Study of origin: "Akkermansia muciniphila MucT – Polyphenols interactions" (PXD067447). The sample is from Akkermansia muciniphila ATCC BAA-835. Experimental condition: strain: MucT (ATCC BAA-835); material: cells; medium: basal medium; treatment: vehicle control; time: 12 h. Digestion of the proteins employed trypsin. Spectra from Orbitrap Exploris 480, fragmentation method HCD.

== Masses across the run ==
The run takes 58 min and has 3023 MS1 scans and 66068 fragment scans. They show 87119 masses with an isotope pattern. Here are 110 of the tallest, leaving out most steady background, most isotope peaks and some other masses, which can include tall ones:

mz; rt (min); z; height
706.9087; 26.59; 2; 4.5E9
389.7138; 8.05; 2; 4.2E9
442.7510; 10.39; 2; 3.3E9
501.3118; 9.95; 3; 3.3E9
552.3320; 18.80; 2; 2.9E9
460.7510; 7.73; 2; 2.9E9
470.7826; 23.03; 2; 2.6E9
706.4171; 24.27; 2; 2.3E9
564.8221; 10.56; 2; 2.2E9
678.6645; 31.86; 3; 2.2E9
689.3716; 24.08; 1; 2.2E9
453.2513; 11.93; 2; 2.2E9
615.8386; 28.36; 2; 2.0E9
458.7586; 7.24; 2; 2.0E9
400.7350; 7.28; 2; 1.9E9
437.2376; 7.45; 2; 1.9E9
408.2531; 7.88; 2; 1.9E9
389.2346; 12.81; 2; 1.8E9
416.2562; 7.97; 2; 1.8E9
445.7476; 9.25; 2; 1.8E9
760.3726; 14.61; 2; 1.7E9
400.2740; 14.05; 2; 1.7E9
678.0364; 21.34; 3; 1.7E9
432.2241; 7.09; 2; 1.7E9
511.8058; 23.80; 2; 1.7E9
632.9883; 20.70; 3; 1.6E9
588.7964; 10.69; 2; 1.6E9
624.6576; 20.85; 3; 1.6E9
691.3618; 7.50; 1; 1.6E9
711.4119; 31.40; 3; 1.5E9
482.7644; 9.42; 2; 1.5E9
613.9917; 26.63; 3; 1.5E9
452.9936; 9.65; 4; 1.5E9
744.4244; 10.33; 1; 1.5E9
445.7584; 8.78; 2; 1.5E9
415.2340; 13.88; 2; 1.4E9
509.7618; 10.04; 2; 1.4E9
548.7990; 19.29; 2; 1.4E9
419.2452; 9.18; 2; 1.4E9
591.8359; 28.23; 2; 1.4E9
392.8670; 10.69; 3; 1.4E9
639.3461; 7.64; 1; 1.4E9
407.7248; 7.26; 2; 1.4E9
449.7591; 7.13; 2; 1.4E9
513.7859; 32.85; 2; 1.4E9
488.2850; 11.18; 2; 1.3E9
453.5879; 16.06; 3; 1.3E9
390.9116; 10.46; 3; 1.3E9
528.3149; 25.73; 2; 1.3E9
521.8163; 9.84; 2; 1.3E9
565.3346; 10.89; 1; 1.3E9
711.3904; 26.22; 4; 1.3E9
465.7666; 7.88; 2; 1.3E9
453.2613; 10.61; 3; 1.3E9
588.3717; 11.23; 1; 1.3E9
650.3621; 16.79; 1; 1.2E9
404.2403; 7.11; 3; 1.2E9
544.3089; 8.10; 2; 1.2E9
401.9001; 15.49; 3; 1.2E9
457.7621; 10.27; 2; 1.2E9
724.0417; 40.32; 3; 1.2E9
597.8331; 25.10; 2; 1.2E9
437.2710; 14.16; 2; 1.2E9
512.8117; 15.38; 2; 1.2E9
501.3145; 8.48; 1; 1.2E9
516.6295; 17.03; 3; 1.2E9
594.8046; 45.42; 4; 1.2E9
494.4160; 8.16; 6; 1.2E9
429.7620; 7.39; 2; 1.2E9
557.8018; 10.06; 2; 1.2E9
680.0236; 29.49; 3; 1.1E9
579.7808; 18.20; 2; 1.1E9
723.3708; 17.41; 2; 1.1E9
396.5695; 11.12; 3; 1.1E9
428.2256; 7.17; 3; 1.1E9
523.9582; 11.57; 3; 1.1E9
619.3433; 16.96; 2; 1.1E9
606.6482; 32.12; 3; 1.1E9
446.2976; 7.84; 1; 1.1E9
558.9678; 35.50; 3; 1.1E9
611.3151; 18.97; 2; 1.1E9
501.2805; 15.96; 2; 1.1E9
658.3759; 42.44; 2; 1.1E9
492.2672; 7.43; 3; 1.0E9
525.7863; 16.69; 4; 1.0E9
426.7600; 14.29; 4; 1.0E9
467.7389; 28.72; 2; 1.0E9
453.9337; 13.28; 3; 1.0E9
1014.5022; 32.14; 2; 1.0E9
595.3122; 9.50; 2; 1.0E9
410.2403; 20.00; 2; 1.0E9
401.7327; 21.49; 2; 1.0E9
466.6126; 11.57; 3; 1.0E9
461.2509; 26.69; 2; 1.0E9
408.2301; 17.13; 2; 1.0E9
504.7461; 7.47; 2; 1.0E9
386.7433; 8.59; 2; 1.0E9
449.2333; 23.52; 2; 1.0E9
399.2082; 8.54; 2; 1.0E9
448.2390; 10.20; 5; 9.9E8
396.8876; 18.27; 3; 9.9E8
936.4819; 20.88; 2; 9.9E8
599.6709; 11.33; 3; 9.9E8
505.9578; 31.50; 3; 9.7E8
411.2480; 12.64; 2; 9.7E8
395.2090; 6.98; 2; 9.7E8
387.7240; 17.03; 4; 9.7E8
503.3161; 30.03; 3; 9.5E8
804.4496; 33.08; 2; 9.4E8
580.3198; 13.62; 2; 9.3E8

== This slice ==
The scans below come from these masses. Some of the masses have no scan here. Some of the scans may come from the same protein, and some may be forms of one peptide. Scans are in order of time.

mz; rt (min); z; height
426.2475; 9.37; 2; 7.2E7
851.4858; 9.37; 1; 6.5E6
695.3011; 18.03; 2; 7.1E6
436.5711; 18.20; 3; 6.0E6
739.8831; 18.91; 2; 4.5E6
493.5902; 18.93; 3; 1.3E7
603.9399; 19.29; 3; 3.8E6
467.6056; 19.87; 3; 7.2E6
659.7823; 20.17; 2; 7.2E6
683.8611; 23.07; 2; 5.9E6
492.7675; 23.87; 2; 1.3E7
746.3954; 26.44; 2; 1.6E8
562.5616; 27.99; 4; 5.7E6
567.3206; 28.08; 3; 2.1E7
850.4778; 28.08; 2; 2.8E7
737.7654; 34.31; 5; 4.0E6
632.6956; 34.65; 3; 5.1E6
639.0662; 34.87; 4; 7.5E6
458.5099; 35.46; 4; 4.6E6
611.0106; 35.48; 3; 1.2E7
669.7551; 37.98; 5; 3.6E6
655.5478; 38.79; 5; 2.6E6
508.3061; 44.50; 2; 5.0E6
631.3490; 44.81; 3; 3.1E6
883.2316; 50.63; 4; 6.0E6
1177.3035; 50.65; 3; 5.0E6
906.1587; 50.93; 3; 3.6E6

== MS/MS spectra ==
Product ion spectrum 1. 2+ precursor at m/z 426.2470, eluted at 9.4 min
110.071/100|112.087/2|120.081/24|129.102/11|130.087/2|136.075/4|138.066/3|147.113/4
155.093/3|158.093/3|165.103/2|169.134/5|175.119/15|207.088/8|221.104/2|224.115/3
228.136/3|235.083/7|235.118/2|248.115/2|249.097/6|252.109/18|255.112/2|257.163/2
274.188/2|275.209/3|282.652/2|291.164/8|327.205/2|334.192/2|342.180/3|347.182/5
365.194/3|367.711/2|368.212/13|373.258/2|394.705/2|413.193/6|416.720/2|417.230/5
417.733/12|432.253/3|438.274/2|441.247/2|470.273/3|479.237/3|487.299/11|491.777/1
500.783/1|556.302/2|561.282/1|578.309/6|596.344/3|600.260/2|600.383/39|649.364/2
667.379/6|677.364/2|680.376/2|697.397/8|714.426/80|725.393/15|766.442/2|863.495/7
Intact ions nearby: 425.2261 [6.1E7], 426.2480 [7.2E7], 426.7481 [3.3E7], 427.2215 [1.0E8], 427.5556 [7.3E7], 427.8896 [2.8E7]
Assigned peaks:
* 175.119 = y1
* 274.188 = y2
* 373.258 = y3
* 487.299 = y4
* 600.383 = y5
* 714.426 = y6
* 252.109 = b2
* 365.194 = b3
* 479.237 = b4
* 578.309 = b5
* 158.093 = y1-NH3
* 257.163 = y2-NH3
* 470.273 = y4-NH3
* 697.397 = y6-NH3
* 235.083 = b2-NH3
* 347.182 = b3-H2O
* 561.282 = b5-NH3
* 224.115 = a2
* 417.733 = precursor-NH3++
* 228.136 = internal NL
* 327.205 = internal LNV
* 342.180 = internal NLN
* 441.247 = internal NLNV
* 110.071 = immonium H
* 112.087 = immonium R-NH3
Candidate sequences:
* HNLNVVR, probability 99%
Looks chimeric with: FQHPVAGTYKK (3+), giving y1 147.113, y2 275.209, b3 413.193, y3 438.274, y5 596.344, y6 667.379, y7 766.442, y8 863.495

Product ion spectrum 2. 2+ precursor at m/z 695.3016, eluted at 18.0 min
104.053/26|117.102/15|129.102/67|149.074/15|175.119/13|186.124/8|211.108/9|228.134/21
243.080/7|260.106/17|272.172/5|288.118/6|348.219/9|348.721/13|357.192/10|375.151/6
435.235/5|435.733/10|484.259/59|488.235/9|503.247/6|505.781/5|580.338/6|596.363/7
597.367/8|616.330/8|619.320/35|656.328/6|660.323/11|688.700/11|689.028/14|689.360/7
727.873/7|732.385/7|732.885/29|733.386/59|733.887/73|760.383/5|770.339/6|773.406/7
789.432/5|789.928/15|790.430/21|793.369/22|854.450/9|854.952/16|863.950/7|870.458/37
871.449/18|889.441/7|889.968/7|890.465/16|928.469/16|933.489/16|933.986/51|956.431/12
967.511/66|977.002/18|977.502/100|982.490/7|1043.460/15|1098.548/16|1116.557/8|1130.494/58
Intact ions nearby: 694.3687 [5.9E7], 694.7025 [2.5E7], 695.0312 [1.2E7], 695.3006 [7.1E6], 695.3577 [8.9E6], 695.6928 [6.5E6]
Assigned peaks:
* 175.119 = y1
* 435.235 = y3
* 619.320 = y5
* 793.369 = y6
* 956.431 = y7
* 1043.460 = y8
* 1130.494 = y9
* 260.106 = b2
* 243.080 = b2-NH3
* 104.053 = immonium M
Candidate sequences:
* MQSSYC(pam)PSPYR, probability 90%

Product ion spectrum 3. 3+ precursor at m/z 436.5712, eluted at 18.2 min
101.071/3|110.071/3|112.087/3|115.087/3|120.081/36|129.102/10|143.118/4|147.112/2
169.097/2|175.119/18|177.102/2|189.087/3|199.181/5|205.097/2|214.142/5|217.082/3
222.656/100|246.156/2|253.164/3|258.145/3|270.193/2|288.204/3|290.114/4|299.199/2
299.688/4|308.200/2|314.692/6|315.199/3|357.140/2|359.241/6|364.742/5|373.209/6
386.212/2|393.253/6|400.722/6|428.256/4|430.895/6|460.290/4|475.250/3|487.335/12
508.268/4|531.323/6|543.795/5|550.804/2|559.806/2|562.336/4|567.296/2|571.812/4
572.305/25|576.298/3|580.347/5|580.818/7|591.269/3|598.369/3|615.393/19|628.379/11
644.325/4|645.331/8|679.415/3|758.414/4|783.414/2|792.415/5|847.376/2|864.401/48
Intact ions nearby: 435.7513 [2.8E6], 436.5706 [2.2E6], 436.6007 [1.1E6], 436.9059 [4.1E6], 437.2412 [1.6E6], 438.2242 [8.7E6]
Assigned peaks:
* 175.119 = y1
* 222.656 = y3++
* 400.722 = y7++
* 580.818 = y10++
* 205.097 = b2
* 508.268 = b4
* 864.401 = b8
* 567.296 = b10++
* 214.142 = y3-NH3++
* 783.414 = y7-NH3
* 543.795 = y9-NH3++
* 571.812 = y10-H2O++
* 572.305 = y10-NH3++
* 847.376 = b8-NH3
* 177.102 = a2
* 430.895 = precursor-NH3+++
* 270.193 = internal LR
* 357.140 = internal PSGD
* 112.087 = immonium R-NH3
* 120.081 = immonium F
Candidate sequences:
* FGFRPSGDLRR, probability 99%

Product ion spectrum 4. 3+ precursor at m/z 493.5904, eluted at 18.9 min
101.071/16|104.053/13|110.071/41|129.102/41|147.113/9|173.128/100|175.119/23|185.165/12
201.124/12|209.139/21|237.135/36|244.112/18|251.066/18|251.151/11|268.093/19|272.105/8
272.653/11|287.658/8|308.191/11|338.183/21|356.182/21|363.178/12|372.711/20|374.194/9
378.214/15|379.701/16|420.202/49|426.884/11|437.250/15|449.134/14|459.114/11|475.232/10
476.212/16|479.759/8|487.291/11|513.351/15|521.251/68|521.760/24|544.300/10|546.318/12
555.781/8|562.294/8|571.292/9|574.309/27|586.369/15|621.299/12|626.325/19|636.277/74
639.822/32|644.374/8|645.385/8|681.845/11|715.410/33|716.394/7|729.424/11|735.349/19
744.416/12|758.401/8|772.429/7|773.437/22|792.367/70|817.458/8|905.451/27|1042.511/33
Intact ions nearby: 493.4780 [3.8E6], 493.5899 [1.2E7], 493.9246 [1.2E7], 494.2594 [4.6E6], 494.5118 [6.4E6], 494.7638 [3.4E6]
Assigned peaks:
* 175.119 = y1
* 363.178 = y3
* 420.202 = y4
* 521.251 = y5
* 636.277 = y6
* 735.349 = y7
* 792.367 = y8
* 905.451 = y9
* 1042.511 = y10
* 521.760 = y10++
* 571.292 = y11++
* 639.822 = y12++
* 426.884 = y12+++
* 201.124 = b2
* 338.183 = b3
* 437.250 = b4
* 574.309 = b5
* 287.658 = b5++
* 744.416 = b7
* 372.711 = b7++
* 479.759 = b9++
* 173.128 = a2
* 546.318 = a5
* 209.139 = internal VH-CO
* 237.135 = internal VH
* 251.151 = internal HL
* 374.194 = internal HVH
* 104.053 = immonium M
* 110.071 = immonium H
Candidate sequences:
* TVHVHLGVDTGMGR, probability 99%

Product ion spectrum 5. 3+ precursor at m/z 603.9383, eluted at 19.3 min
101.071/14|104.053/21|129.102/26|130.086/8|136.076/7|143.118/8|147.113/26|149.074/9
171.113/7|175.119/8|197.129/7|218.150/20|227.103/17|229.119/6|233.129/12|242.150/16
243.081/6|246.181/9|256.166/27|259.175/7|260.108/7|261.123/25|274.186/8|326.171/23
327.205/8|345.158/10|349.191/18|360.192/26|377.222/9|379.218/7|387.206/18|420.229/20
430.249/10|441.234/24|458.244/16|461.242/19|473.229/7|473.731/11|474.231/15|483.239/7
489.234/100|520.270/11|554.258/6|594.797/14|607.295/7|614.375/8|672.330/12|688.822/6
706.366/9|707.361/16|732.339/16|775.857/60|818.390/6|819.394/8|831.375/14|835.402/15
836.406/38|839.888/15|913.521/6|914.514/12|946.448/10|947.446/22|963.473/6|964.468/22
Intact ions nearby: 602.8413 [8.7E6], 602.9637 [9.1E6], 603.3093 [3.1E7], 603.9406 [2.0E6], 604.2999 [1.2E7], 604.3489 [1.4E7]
Assigned peaks:
* 175.119 = y1
* 520.270 = y8++
* 607.295 = y9++
* 688.822 = y10++
* 732.339 = y11++
* 775.857 = y12++
* 839.888 = y13++
* 260.108 = b2
* 831.375 = y13-NH3++
* 243.081 = b2-NH3
* 101.071 = immonium Q
* 104.053 = immonium M
* 136.076 = immonium Y
Candidate sequences:
* MQSSYC(pam)PSPYRYTR, probability 90%

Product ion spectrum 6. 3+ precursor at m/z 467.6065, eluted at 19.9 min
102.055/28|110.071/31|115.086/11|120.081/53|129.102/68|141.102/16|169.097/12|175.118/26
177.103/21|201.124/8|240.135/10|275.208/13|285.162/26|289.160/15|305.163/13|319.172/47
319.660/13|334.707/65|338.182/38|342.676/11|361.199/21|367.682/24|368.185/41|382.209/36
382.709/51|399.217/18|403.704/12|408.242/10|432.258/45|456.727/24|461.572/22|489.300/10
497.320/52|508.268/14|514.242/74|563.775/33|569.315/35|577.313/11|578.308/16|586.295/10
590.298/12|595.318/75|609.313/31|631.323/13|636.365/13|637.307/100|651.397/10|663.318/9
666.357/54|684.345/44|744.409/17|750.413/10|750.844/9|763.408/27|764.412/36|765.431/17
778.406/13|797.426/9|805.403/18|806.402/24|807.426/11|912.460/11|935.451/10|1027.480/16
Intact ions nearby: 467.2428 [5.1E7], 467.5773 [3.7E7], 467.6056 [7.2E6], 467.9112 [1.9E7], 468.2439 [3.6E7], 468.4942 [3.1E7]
Assigned peaks:
* 275.208 = y2
* 489.300 = y4
* 636.365 = y5
* 750.413 = y6
* 807.426 = y7
* 497.320 = b4
* 651.397 = b6
* 765.431 = b7
* 129.102 = y1-H2O
* 120.081 = immonium F
Candidate sequences:
* IRINPGNFVDKK, probability 90%
Looks chimeric with: GFRFEPAEKYR (3+), giving y1 175.118, y2 338.182, b3 361.199, b4 508.268, y4 595.318, b5 637.307, y5 666.357, y6 763.408

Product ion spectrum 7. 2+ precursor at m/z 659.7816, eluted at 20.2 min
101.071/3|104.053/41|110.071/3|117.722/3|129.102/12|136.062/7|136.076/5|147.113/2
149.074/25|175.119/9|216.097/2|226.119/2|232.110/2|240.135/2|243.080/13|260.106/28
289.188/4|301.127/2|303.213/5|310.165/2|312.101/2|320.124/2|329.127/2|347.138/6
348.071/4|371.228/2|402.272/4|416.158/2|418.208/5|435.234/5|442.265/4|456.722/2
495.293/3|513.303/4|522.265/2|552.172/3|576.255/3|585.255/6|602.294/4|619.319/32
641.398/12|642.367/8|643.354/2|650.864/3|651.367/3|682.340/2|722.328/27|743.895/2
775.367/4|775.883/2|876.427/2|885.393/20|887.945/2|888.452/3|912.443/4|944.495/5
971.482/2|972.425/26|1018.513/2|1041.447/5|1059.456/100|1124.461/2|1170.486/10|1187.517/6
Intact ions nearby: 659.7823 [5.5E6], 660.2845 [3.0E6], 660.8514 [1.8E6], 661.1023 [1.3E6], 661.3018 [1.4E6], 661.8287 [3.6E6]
Against scan 2, the neutral mass is about 71.04 Da lighter. Shared peaks include scan 2's b2, y1, y3 and y5. Shifted by that mass: that scan's y6 to 722.328, y7 to 885.393, y8 to 972.425, y9 to 1059.456.
Assigned peaks:
* 175.119 = y1
* 435.234 = y3
* 522.265 = y4
* 619.319 = y5
* 310.165 = y5++
* 722.328 = y6
* 885.393 = y7
* 972.425 = y8
* 1059.456 = y9
* 1187.517 = y10
* 260.106 = b2
* 347.138 = b3
* 418.208 = y3-NH3
* 602.294 = y5-NH3
* 1041.447 = y9-H2O
* 1170.486 = y10-NH3
* 585.255 = y10-H2O++
* 243.080 = b2-NH3
* 329.127 = b3-H2O
* 416.158 = b4-H2O
* 232.110 = a2
* 216.097 = internal QS
* 101.071 = immonium Q
* 104.053 = immonium M
* 136.076 = immonium Y
Candidate sequences:
* MQSSYCPSPYR, probability 99%

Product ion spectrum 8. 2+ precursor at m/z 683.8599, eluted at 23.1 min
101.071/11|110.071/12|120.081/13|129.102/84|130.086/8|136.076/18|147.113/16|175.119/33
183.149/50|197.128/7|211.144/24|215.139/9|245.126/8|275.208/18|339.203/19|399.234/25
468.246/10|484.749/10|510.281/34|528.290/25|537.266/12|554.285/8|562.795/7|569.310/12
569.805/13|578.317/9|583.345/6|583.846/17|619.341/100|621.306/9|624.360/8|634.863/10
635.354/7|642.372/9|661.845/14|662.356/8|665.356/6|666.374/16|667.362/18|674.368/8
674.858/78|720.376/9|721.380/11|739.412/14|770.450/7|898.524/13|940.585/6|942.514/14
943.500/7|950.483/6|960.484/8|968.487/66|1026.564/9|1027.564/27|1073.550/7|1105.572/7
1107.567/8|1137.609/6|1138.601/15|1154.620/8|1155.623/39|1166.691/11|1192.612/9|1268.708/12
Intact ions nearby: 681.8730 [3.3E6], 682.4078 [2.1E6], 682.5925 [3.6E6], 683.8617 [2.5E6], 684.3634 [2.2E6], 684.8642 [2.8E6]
Assigned peaks:
* 175.119 = y1
* 968.487 = y8
* 484.749 = y8++
* 562.795 = y9++
* 619.341 = y10++
* 399.234 = b3
* 942.514 = b8
* 1105.572 = b9
* 1192.612 = b10
* 245.126 = y2-NH3
* 950.483 = y8-H2O
* 1107.567 = y9-NH3
* 554.285 = y9-NH3++
* 215.139 = a2
* 674.858 = precursor-H2O++
* 136.076 = immonium Y
Candidate sequences:
* ELRPTMTLYSR, probability 99%

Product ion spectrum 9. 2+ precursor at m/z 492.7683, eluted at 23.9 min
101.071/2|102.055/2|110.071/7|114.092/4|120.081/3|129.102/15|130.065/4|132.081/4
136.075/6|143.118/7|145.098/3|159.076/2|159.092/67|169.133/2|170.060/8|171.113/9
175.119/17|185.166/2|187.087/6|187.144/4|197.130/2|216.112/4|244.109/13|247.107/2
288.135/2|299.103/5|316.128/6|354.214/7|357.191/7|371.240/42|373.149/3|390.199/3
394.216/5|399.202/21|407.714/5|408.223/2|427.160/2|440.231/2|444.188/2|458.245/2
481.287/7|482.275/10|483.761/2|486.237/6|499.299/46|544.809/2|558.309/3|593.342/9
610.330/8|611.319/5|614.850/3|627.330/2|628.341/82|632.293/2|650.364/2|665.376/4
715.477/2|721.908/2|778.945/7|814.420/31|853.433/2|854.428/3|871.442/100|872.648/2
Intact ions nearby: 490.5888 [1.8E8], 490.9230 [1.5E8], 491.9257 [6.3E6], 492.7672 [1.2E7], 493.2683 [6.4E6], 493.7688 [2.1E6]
Assigned peaks:
* 175.119 = y1
* 371.240 = y3
* 499.299 = y4
* 628.341 = y5
* 814.420 = y6
* 407.714 = y6++
* 871.442 = y7
* 171.113 = b2
* 357.191 = b3
* 486.237 = b4
* 354.214 = y3-NH3
* 481.287 = y4-H2O
* 482.275 = y4-NH3
* 610.330 = y5-H2O
* 611.319 = y5-NH3
* 399.202 = y6-NH3++
* 853.433 = y7-H2O
* 143.118 = a2
* 483.761 = precursor-H2O++
* 169.133 = internal PV-CO
* 197.130 = internal PV
* 216.112 = internal GW-CO
* 244.109 = internal GW
* 288.135 = internal WE-CO
* 316.128 = internal WE
* 373.149 = internal GWE
* 444.188 = internal WEQ
* 101.071 = immonium Q
* 102.055 = immonium E
* 159.092 = immonium W
Candidate sequences:
* LGWEQPVR, probability 99%

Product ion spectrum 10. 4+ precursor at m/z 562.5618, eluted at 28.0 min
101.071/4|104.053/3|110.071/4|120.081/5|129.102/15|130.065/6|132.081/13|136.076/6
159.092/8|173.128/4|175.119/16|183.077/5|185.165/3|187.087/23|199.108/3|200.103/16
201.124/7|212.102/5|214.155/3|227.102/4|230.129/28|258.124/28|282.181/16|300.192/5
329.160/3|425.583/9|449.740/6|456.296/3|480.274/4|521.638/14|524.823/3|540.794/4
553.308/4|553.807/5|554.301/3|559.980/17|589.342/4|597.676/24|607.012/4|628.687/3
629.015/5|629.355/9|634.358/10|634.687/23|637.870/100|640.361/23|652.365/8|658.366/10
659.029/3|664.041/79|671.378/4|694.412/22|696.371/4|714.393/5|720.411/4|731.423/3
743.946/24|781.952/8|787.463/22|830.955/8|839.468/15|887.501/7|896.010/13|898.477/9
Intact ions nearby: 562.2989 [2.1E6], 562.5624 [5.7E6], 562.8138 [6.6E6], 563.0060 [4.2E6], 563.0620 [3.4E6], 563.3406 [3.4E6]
Assigned peaks:
* 175.119 = y1
* 731.423 = y12++
* 781.952 = y13++
* 521.638 = y13+++
* 839.468 = y14++
* 559.980 = y14+++
* 896.010 = y15++
* 597.676 = y15+++
* 640.361 = y16+++
* 664.041 = y17+++
* 258.124 = b2
* 329.160 = b3
* 830.955 = y14-NH3++
* 887.501 = y15-NH3++
* 230.129 = a2
* 101.071 = immonium Q
* 110.071 = immonium H
* 159.092 = immonium W
Candidate sequences:
* AWAQIDTNALRHNLNVVRR, probability 90%

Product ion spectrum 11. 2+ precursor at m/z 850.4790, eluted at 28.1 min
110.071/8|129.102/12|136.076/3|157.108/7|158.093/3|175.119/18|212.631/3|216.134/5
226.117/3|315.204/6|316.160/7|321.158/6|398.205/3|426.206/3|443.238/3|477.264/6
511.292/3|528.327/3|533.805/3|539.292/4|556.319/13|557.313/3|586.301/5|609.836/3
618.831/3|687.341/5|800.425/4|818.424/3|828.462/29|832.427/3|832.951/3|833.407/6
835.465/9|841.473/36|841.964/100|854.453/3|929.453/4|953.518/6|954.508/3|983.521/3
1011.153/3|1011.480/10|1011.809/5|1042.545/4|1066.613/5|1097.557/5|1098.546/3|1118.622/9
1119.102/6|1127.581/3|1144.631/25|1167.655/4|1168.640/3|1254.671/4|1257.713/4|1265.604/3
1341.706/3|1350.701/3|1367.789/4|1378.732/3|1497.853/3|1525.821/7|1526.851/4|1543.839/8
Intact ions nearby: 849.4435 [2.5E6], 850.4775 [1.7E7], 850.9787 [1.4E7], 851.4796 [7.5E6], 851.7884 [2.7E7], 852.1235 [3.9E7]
Assigned peaks:
* 175.119 = y1
* 1144.631 = y11
* 1257.713 = y12
* 1543.839 = y15
* 443.238 = b4
* 556.319 = b5
* 854.453 = b8
* 953.518 = b9
* 477.264 = b9++
* 1066.613 = b10
* 533.805 = b10++
* 1167.655 = b11
* 1254.671 = b12
* 1367.789 = b13
* 1525.821 = b15
* 157.108 = y1-H2O
* 158.093 = y1-NH3
* 316.160 = y3-NH3
* 426.206 = b4-NH3
* 539.292 = b5-NH3
* 618.831 = b12-H2O++
* 528.327 = a5
* 841.473 = precursor-H2O++
* 841.964 = precursor-NH3++
* 398.205 = internal PSNV
* 511.292 = internal PSNVL
Candidate sequences:
* RANTIPSNVLTSISAR, probability 99%
Looks chimeric with: SKVPLKDELAKGEIIELTGAPEGR (3+), giving b2 216.134, b3 315.204, y7 687.341, y8 800.425, y13 1341.706

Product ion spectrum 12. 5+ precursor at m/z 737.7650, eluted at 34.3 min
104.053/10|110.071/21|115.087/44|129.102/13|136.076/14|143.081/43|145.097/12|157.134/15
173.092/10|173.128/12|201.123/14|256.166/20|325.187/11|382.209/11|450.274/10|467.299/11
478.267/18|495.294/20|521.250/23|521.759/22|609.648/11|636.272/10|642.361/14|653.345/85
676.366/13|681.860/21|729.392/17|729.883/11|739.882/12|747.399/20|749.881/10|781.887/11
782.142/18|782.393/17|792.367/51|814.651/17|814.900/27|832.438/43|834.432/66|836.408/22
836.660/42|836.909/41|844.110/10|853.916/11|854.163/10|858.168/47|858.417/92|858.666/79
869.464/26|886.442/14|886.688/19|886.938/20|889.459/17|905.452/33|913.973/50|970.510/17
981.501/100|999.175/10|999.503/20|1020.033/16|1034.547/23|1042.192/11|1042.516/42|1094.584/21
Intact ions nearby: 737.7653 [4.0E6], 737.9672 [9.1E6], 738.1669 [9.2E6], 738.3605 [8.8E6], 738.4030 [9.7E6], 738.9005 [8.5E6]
Relative to scan 4, the neutral mass is about 2206.04 Da heavier. Recurring here: scan 4's y5, y6, y8, y9, y10 and y10++.
Assigned peaks:
* 521.250 = y5
* 636.272 = y6
* 792.367 = y8
* 905.452 = y9
* 1042.516 = y10
* 521.759 = y10++
* 739.882 = y14++
* 832.438 = y16++
* 913.973 = y17++
* 609.648 = y17+++
* 970.510 = y18++
* 1034.547 = y20++
* 889.459 = y25+++
* 999.175 = y28+++
* 143.081 = b2
* 256.166 = b3
* 325.187 = b4-H2O
* 115.087 = a2
* 104.053 = immonium M
* 110.071 = immonium H
* 136.076 = immonium Y
* 999.503 = y28+++ isotope
Candidate sequences:
* AALSSMEEAEHFNSLGALYGKTVHVHLGVDTGMGR, probability 90%
Looks chimeric with: LGPNLFSATDVVSR (2+), giving b4 382.209, b5 495.294, b6 642.361, y6 676.366, b7 729.392, y7 747.399, y8 834.432, y9 981.501, y10 1094.584

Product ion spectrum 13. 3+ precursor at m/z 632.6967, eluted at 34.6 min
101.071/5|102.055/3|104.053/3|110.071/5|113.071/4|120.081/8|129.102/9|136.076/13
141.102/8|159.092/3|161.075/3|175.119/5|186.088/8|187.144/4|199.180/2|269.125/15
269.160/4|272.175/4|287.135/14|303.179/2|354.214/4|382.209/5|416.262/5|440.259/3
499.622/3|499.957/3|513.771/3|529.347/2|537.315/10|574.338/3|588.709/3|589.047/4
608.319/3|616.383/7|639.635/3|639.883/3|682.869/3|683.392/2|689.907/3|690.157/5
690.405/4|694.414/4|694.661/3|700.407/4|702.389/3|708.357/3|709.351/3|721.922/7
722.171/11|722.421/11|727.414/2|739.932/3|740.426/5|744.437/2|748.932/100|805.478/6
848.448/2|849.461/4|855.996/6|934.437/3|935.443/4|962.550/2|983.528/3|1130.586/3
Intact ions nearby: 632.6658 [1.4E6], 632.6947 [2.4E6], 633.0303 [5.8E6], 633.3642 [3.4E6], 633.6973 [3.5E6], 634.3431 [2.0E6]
Assigned peaks:
* 175.119 = y1
* 272.175 = y2
* 700.407 = y13++
* 748.932 = y14++
* 805.478 = y15++
* 537.315 = y15+++
* 855.996 = y16++
* 186.088 = b2
* 287.135 = b3
* 354.214 = y3-NH3
* 739.932 = y14-H2O++
* 740.426 = y14-NH3++
* 269.125 = b3-H2O
* 382.209 = b4-H2O
Candidate sequences:
* ANTIPSNVLTSISARVPR, probability 90%

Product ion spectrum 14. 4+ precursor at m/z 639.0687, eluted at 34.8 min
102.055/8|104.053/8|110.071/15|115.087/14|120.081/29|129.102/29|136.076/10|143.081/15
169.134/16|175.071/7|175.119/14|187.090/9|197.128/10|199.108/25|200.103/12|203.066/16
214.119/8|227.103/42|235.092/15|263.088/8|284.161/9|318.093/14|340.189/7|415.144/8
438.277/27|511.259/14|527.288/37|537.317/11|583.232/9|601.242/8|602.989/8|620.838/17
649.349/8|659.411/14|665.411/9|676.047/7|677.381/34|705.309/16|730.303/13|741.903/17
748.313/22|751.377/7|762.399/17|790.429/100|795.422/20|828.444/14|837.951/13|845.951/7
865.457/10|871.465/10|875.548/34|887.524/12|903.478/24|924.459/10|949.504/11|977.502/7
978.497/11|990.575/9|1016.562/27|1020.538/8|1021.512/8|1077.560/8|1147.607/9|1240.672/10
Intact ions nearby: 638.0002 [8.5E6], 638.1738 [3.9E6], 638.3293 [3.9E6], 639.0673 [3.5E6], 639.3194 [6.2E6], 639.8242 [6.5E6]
Assigned peaks:
* 175.119 = y1
* 537.317 = y4
* 665.411 = y5
* 875.548 = y7
* 438.277 = y7++
* 990.575 = y8
* 1240.672 = y10
* 620.838 = y10++
* 677.381 = y11++
* 741.903 = y12++
* 790.429 = y13++
* 527.288 = y13+++
* 903.478 = y15++
* 203.066 = b2
* 318.093 = b3
* 415.144 = b4
* 601.242 = b6
* 748.313 = b7
* 845.951 = y14-H2O++
* 583.232 = b6-H2O
* 730.303 = b7-H2O
* 175.071 = a2
* 169.134 = internal PV-CO
* 197.128 = internal PV
* 199.108 = internal PE-CO
* 227.103 = internal PE
* 284.161 = internal PVS
* 340.189 = internal PEL
* 705.309 = internal PELSYD
* 102.055 = immonium E
* 120.081 = immonium F
* 136.076 = immonium Y
Candidate sequences:
* SDDPVSFPEPELSYDPLKFSKR, probability 99%

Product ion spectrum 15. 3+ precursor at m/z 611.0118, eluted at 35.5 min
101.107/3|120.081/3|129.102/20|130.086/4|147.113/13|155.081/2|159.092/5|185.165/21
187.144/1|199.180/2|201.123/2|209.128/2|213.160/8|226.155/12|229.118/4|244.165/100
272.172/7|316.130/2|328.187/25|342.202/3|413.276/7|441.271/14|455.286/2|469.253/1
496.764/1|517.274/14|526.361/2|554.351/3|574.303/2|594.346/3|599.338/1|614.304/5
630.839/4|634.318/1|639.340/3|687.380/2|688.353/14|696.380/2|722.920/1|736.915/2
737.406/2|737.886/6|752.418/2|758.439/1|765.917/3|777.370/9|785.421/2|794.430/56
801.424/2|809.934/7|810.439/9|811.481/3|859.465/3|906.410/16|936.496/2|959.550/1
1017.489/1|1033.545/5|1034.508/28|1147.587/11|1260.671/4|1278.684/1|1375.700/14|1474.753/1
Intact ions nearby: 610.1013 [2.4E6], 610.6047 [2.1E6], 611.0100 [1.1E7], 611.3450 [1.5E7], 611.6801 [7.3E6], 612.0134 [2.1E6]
Assigned peaks:
* 147.113 = y1
* 244.165 = y2
* 639.340 = y10++
* 752.418 = y12++
* 809.934 = y13++
* 859.465 = y14++
* 213.160 = b2
* 328.187 = b3
* 441.271 = b4
* 554.351 = b5
* 594.346 = b10++
* 687.380 = b11++
* 736.915 = b12++
* 794.430 = b13++
* 129.102 = y1-H2O
* 130.086 = y1-NH3
* 226.155 = y2-H2O
* 801.424 = y13-NH3++
* 785.421 = b13-H2O++
* 185.165 = a2
* 413.276 = a4
* 526.361 = a5
* 201.123 = internal DL-CO
* 229.118 = internal DL
* 342.202 = internal DLI
* 101.107 = immonium K
* 159.092 = immonium W
* 810.439 = y13++ isotope
Candidate sequences:
* LVDLIKEYGRWVDPK, probability 99%

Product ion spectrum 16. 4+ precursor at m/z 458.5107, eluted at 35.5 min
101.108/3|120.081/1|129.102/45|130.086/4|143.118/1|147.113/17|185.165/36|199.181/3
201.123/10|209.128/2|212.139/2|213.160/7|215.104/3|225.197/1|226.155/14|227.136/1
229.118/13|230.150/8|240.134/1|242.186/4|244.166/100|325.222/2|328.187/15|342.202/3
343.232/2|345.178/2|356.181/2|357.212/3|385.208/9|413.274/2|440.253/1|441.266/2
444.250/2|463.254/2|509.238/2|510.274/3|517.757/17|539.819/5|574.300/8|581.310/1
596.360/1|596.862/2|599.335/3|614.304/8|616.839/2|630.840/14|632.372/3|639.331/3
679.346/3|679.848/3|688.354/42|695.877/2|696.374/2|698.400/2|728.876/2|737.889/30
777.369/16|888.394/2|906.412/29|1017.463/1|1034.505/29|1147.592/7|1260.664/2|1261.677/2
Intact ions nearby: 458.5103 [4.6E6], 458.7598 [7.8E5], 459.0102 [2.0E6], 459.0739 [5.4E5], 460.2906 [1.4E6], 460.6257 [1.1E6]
The same neutral mass as scan 15, in a different charge state and at about the same time. Shared peaks include that scan's b2, b3, b4, y1, y2 and y10++.
Assigned peaks:
* 147.113 = y1
* 244.166 = y2
* 639.331 = y10++
* 695.877 = y11++
* 213.160 = b2
* 328.187 = b3
* 441.266 = b4
* 129.102 = y1-H2O
* 130.086 = y1-NH3
* 226.155 = y2-H2O
* 227.136 = y2-NH3
* 440.253 = y4-H2O
* 185.165 = a2
* 413.274 = a4
* 342.202 = internal DLI
* 101.108 = immonium K
* 696.374 = y11++ isotope
Candidate sequences:
* LVDLIKEYGRWVDPK, probability 90%

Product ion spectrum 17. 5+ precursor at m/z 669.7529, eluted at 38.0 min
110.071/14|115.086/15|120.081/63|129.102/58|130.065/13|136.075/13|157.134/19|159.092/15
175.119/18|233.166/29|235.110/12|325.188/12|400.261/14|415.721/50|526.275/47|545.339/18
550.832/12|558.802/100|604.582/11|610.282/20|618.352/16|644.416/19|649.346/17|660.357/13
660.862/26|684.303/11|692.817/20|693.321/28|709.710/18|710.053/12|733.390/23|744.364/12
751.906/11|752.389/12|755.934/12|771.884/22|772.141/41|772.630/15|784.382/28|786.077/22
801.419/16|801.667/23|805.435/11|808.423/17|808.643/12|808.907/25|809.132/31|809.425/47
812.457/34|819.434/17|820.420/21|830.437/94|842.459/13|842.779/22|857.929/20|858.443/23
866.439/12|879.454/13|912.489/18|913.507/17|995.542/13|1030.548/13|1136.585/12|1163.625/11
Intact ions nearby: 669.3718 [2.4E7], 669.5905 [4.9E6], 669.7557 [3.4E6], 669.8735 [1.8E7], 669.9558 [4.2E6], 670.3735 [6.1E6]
Assigned peaks:
* 175.119 = y1
* 545.339 = y4
* 644.416 = y5
* 550.832 = y9++
* 751.906 = y13++
* 809.425 = y14++
* 995.542 = y17++
* 709.710 = y18+++
* 842.459 = y22+++
* 912.489 = y24+++
* 610.282 = b6
* 820.420 = b8
* 115.086 = a2
* 110.071 = immonium H
* 120.081 = immonium F
* 159.092 = immonium W
Candidate sequences:
* AAGC(pam)HVPLVADIHFKPDAAMEAAKWVEKIR, probability 35%

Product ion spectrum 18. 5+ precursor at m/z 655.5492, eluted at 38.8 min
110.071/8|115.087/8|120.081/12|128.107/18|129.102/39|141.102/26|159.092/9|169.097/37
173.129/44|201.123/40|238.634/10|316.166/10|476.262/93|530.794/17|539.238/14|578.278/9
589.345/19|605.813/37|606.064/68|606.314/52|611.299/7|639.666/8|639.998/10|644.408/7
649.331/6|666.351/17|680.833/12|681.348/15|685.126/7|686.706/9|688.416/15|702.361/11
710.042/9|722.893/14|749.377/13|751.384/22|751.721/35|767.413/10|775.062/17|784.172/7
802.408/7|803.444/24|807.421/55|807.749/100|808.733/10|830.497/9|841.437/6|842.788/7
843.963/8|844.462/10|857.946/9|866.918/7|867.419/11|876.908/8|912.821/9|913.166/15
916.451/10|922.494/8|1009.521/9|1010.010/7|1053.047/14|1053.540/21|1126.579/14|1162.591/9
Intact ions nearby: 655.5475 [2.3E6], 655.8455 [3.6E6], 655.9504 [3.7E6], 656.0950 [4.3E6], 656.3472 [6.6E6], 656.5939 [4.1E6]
Assigned peaks:
* 644.408 = y5
* 830.497 = y6
* 857.946 = y15++
* 539.238 = b6
* 749.377 = b8
* 115.087 = a2
* 110.071 = immonium H
* 120.081 = immonium F
* 159.092 = immonium W
Candidate sequences:
* AAGCHVPLVADIHFKPDAAMEAAKWVEKIR, probability 60%
Looks chimeric with: VTPAFSDCINKLGVDEKDVIPFGR (4+), giving b2 201.123, y4 476.262, y5 589.345, y6 688.416, y7 803.444

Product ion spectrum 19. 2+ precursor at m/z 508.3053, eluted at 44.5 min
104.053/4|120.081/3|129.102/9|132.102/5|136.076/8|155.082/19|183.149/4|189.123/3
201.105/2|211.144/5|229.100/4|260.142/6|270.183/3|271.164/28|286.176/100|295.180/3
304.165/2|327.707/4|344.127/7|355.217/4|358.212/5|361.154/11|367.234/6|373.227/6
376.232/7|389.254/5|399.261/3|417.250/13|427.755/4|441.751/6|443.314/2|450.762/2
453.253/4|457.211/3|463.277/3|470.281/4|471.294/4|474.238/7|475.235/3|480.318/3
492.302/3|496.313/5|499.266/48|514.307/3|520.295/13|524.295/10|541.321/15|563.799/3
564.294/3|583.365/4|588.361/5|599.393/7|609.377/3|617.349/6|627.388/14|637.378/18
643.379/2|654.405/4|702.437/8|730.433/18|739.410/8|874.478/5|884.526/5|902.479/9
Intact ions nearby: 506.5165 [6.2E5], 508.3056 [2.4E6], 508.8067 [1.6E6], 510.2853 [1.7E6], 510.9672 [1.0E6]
Assigned peaks:
* 132.102 = y1
* 189.123 = y2
* 286.176 = y3
* 399.261 = y4
* 496.313 = y5
* 643.379 = y6
* 260.142 = b2
* 373.227 = b3
* 520.295 = b4
* 617.349 = b5
* 730.433 = b6
* 355.217 = b3-H2O
* 492.302 = a4
* 702.437 = a6
* 358.212 = internal LFP
* 389.254 = internal KLF
* 471.294 = internal LFPL
* 104.053 = immonium M
* 120.081 = immonium F
Candidate sequences:
* MKLFPLPGI, probability 99%

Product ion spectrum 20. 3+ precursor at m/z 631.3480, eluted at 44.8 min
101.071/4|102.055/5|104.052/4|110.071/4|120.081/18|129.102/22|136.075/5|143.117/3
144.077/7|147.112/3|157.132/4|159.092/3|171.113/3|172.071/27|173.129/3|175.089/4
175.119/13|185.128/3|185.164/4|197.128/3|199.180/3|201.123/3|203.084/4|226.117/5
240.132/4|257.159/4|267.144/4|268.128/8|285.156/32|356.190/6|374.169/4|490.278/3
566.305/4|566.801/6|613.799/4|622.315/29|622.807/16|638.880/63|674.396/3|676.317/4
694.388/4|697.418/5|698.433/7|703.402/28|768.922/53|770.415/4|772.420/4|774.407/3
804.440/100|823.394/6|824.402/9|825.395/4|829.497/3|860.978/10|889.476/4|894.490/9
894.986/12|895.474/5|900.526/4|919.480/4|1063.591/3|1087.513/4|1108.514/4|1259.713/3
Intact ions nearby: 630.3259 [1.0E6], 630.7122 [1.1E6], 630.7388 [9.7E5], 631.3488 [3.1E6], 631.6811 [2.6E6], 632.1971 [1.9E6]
Assigned peaks:
* 175.119 = y1
* 638.880 = y11++
* 703.402 = y12++
* 768.922 = y13++
* 804.440 = y14++
* 860.978 = y15++
* 172.071 = b2
* 285.156 = b3
* 356.190 = b4
* 829.497 = y7-NH3
* 267.144 = b3-H2O
* 268.128 = b3-NH3
* 144.077 = a2
* 257.159 = a3
* 143.117 = internal GL-CO
* 157.132 = internal LA-CO
* 171.113 = internal GL
* 175.089 = internal AM-CO
* 185.128 = internal LA
* 197.128 = internal PV
* 203.084 = internal AM
* 102.055 = immonium E
* 104.052 = immonium M
* 120.081 = immonium F
* 136.075 = immonium Y
Candidate sequences:
* NGLAMEPVYAFRLLAAR, probability 90%

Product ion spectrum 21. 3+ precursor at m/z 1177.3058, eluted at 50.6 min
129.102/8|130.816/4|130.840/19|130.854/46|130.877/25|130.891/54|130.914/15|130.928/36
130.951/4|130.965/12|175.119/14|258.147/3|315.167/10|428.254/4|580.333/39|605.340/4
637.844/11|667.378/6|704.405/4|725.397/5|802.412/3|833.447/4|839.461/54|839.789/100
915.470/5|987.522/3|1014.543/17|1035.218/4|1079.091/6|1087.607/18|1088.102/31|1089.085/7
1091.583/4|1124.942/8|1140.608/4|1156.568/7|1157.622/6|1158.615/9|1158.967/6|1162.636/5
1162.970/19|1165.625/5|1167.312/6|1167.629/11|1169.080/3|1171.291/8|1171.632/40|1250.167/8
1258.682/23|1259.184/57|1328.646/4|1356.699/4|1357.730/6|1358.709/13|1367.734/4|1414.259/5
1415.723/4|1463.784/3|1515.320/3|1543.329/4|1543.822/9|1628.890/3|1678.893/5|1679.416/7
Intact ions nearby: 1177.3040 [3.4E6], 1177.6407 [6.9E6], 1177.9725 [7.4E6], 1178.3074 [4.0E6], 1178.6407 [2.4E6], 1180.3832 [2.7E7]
Assigned peaks:
* 175.119 = y1
* 605.340 = y5
* 704.405 = y6
* 833.447 = y7
* 580.333 = y10++
* 637.844 = y11++
* 1087.607 = y19++
* 1258.682 = y23++
* 1091.583 = y31+++
* 258.147 = b3
* 315.167 = b4
* 428.254 = b5
* 1014.543 = b11
* 1356.699 = b15
* 1079.091 = y19-NH3++
* 1250.167 = y23-NH3++
* 1357.730 = y25-H2O++
* 1414.259 = y26-H2O++
* 1543.329 = y29-NH3++
* 667.378 = b8-H2O
* 1171.291 = precursor-H2O+++
* 1171.632 = precursor-NH3+++
* 1088.102 = y19++ isotope
* 1259.184 = y23++ isotope
* 1543.822 = y29-NH3++ isotope
Candidate sequences:
* SAVGIGSLLTDGIGDTLRVSLTEDAVREVPVAYR, probability 90%

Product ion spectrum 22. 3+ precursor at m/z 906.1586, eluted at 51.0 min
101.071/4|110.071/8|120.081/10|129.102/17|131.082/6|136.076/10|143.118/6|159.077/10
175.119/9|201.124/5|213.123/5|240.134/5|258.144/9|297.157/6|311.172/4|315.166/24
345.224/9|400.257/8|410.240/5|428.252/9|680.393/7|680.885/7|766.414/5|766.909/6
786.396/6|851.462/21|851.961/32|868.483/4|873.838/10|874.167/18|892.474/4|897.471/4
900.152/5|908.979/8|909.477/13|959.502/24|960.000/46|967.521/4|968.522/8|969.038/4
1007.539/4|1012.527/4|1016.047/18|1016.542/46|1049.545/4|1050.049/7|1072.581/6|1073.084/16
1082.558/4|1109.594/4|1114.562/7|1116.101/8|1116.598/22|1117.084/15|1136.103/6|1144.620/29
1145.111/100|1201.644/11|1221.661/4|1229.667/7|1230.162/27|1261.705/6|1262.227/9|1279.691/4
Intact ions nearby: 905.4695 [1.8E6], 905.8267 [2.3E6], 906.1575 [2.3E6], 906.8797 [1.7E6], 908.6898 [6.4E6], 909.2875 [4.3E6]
Assigned peaks:
* 175.119 = y1
* 345.224 = y3
* 680.393 = y12++
* 766.414 = y14++
* 851.462 = y16++
* 908.979 = y17++
* 959.502 = y18++
* 1016.047 = y19++
* 1072.581 = y20++
* 1116.101 = y21++
* 1144.620 = y22++
* 1229.667 = y24++
* 159.077 = b2
* 258.144 = b3
* 315.166 = b4
* 428.252 = b5
* 1221.661 = b25++
* 786.396 = y7-NH3
* 1007.539 = y19-NH3++
* 1136.103 = y22-NH3++
* 240.134 = b3-H2O
* 297.157 = b4-H2O
* 410.240 = b5-H2O
* 131.082 = a2
* 400.257 = a5
* 900.152 = precursor-NH3+++
* 766.909 = y14++ isotope
* 851.961 = y16++ isotope
* 909.477 = y17++ isotope
* 960.000 = y18++ isotope
* 1016.542 = y19++ isotope
* 1073.084 = y20++ isotope
* 1116.598 = y21++ isotope
* 1230.162 = y24++ isotope
Candidate sequences:
* SAVGIGSLLTDGIGDTLRVSLTEDAVR with an M+1 precursor, probability 45%

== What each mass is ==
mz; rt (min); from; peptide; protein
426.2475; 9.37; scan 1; HNLNVVR; alr
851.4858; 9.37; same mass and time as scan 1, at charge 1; HNLNVVR; alr
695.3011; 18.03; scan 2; MQSSYC(pam)PSPYR; ispG
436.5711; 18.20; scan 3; FGFRPSGDLRR; Histidinol-phosphatase (B2UKX6)
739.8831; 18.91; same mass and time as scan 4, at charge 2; TVHVHLGVDTGMGR; alr
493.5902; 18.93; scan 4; TVHVHLGVDTGMGR; alr
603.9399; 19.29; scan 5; MQSSYC(pam)PSPYRYTR; ispG
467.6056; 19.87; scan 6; IRINPGNFVDKK; ispG
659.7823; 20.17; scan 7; MQSSYCPSPYR; ispG
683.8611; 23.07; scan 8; ELRPTMTLYSR; alr
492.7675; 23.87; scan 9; LGWEQPVR; ispG
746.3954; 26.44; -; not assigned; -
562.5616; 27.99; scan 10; AWAQIDTNALRHNLNVVRR; alr
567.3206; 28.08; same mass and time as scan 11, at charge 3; RANTIPSNVLTSISAR; alr
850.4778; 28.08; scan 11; RANTIPSNVLTSISAR; alr
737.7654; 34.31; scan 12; AALSSMEEAEHFNSLGALYGKTVHVHLGVDTGMGR; alr
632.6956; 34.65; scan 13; ANTIPSNVLTSISARVPR; alr
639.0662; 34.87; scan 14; SDDPVSFPEPELSYDPLKFSKR; ispG
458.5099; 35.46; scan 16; LVDLIKEYGRWVDPK; ispG
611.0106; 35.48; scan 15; LVDLIKEYGRWVDPK; ispG
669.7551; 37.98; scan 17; AAGC(pam)HVPLVADIHFKPDAAMEAAKWVEKIR (only a guess); ispG, if the peptide is right
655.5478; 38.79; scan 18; AAGCHVPLVADIHFKPDAAMEAAKWVEKIR (uncertain); ispG, if the peptide is right
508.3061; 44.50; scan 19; MKLFPLPGI; Histidinol-phosphatase (B2UKX6)
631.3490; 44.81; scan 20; NGLAMEPVYAFRLLAAR; ispG
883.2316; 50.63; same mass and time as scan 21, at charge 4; SAVGIGSLLTDGIGDTLRVSLTEDAVREVPVAYR; ispG
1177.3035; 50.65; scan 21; SAVGIGSLLTDGIGDTLRVSLTEDAVREVPVAYR; ispG
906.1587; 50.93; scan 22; SAVGIGSLLTDGIGDTLRVSLTEDAVR with an M+1 precursor (only a guess); ispG, if the peptide is right

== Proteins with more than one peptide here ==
- Scans 1, 4, 8, 10, 11, 12 and 13: 7 peptides of Alanine racemase (alr, A0AAX0WKA0). These scans cover residues 9-27, 103-137, 238-248 and 346-364 of its 367 residues.
- Scans 2, 5, 6, 7, 9, 14, 15, 16, 20 and 21: 8 peptides of 4-hydroxy-3-methylbut-2-en-1-yl diphosphate synthase (flavodoxin) (ispG, B2UKT9). These scans cover residues 1-14, 114-125, 256-289, 300-321, 333-340, 399-415 and 571-585 of its 585 residues. Scans 17, 18 and 22 may belong here too.
- Scans 3 and 19: 2 peptides of Histidinol-phosphatase (Amuc_1427, B2UKX6). These scans cover residues 165-175 and 261-269 of its 269 residues.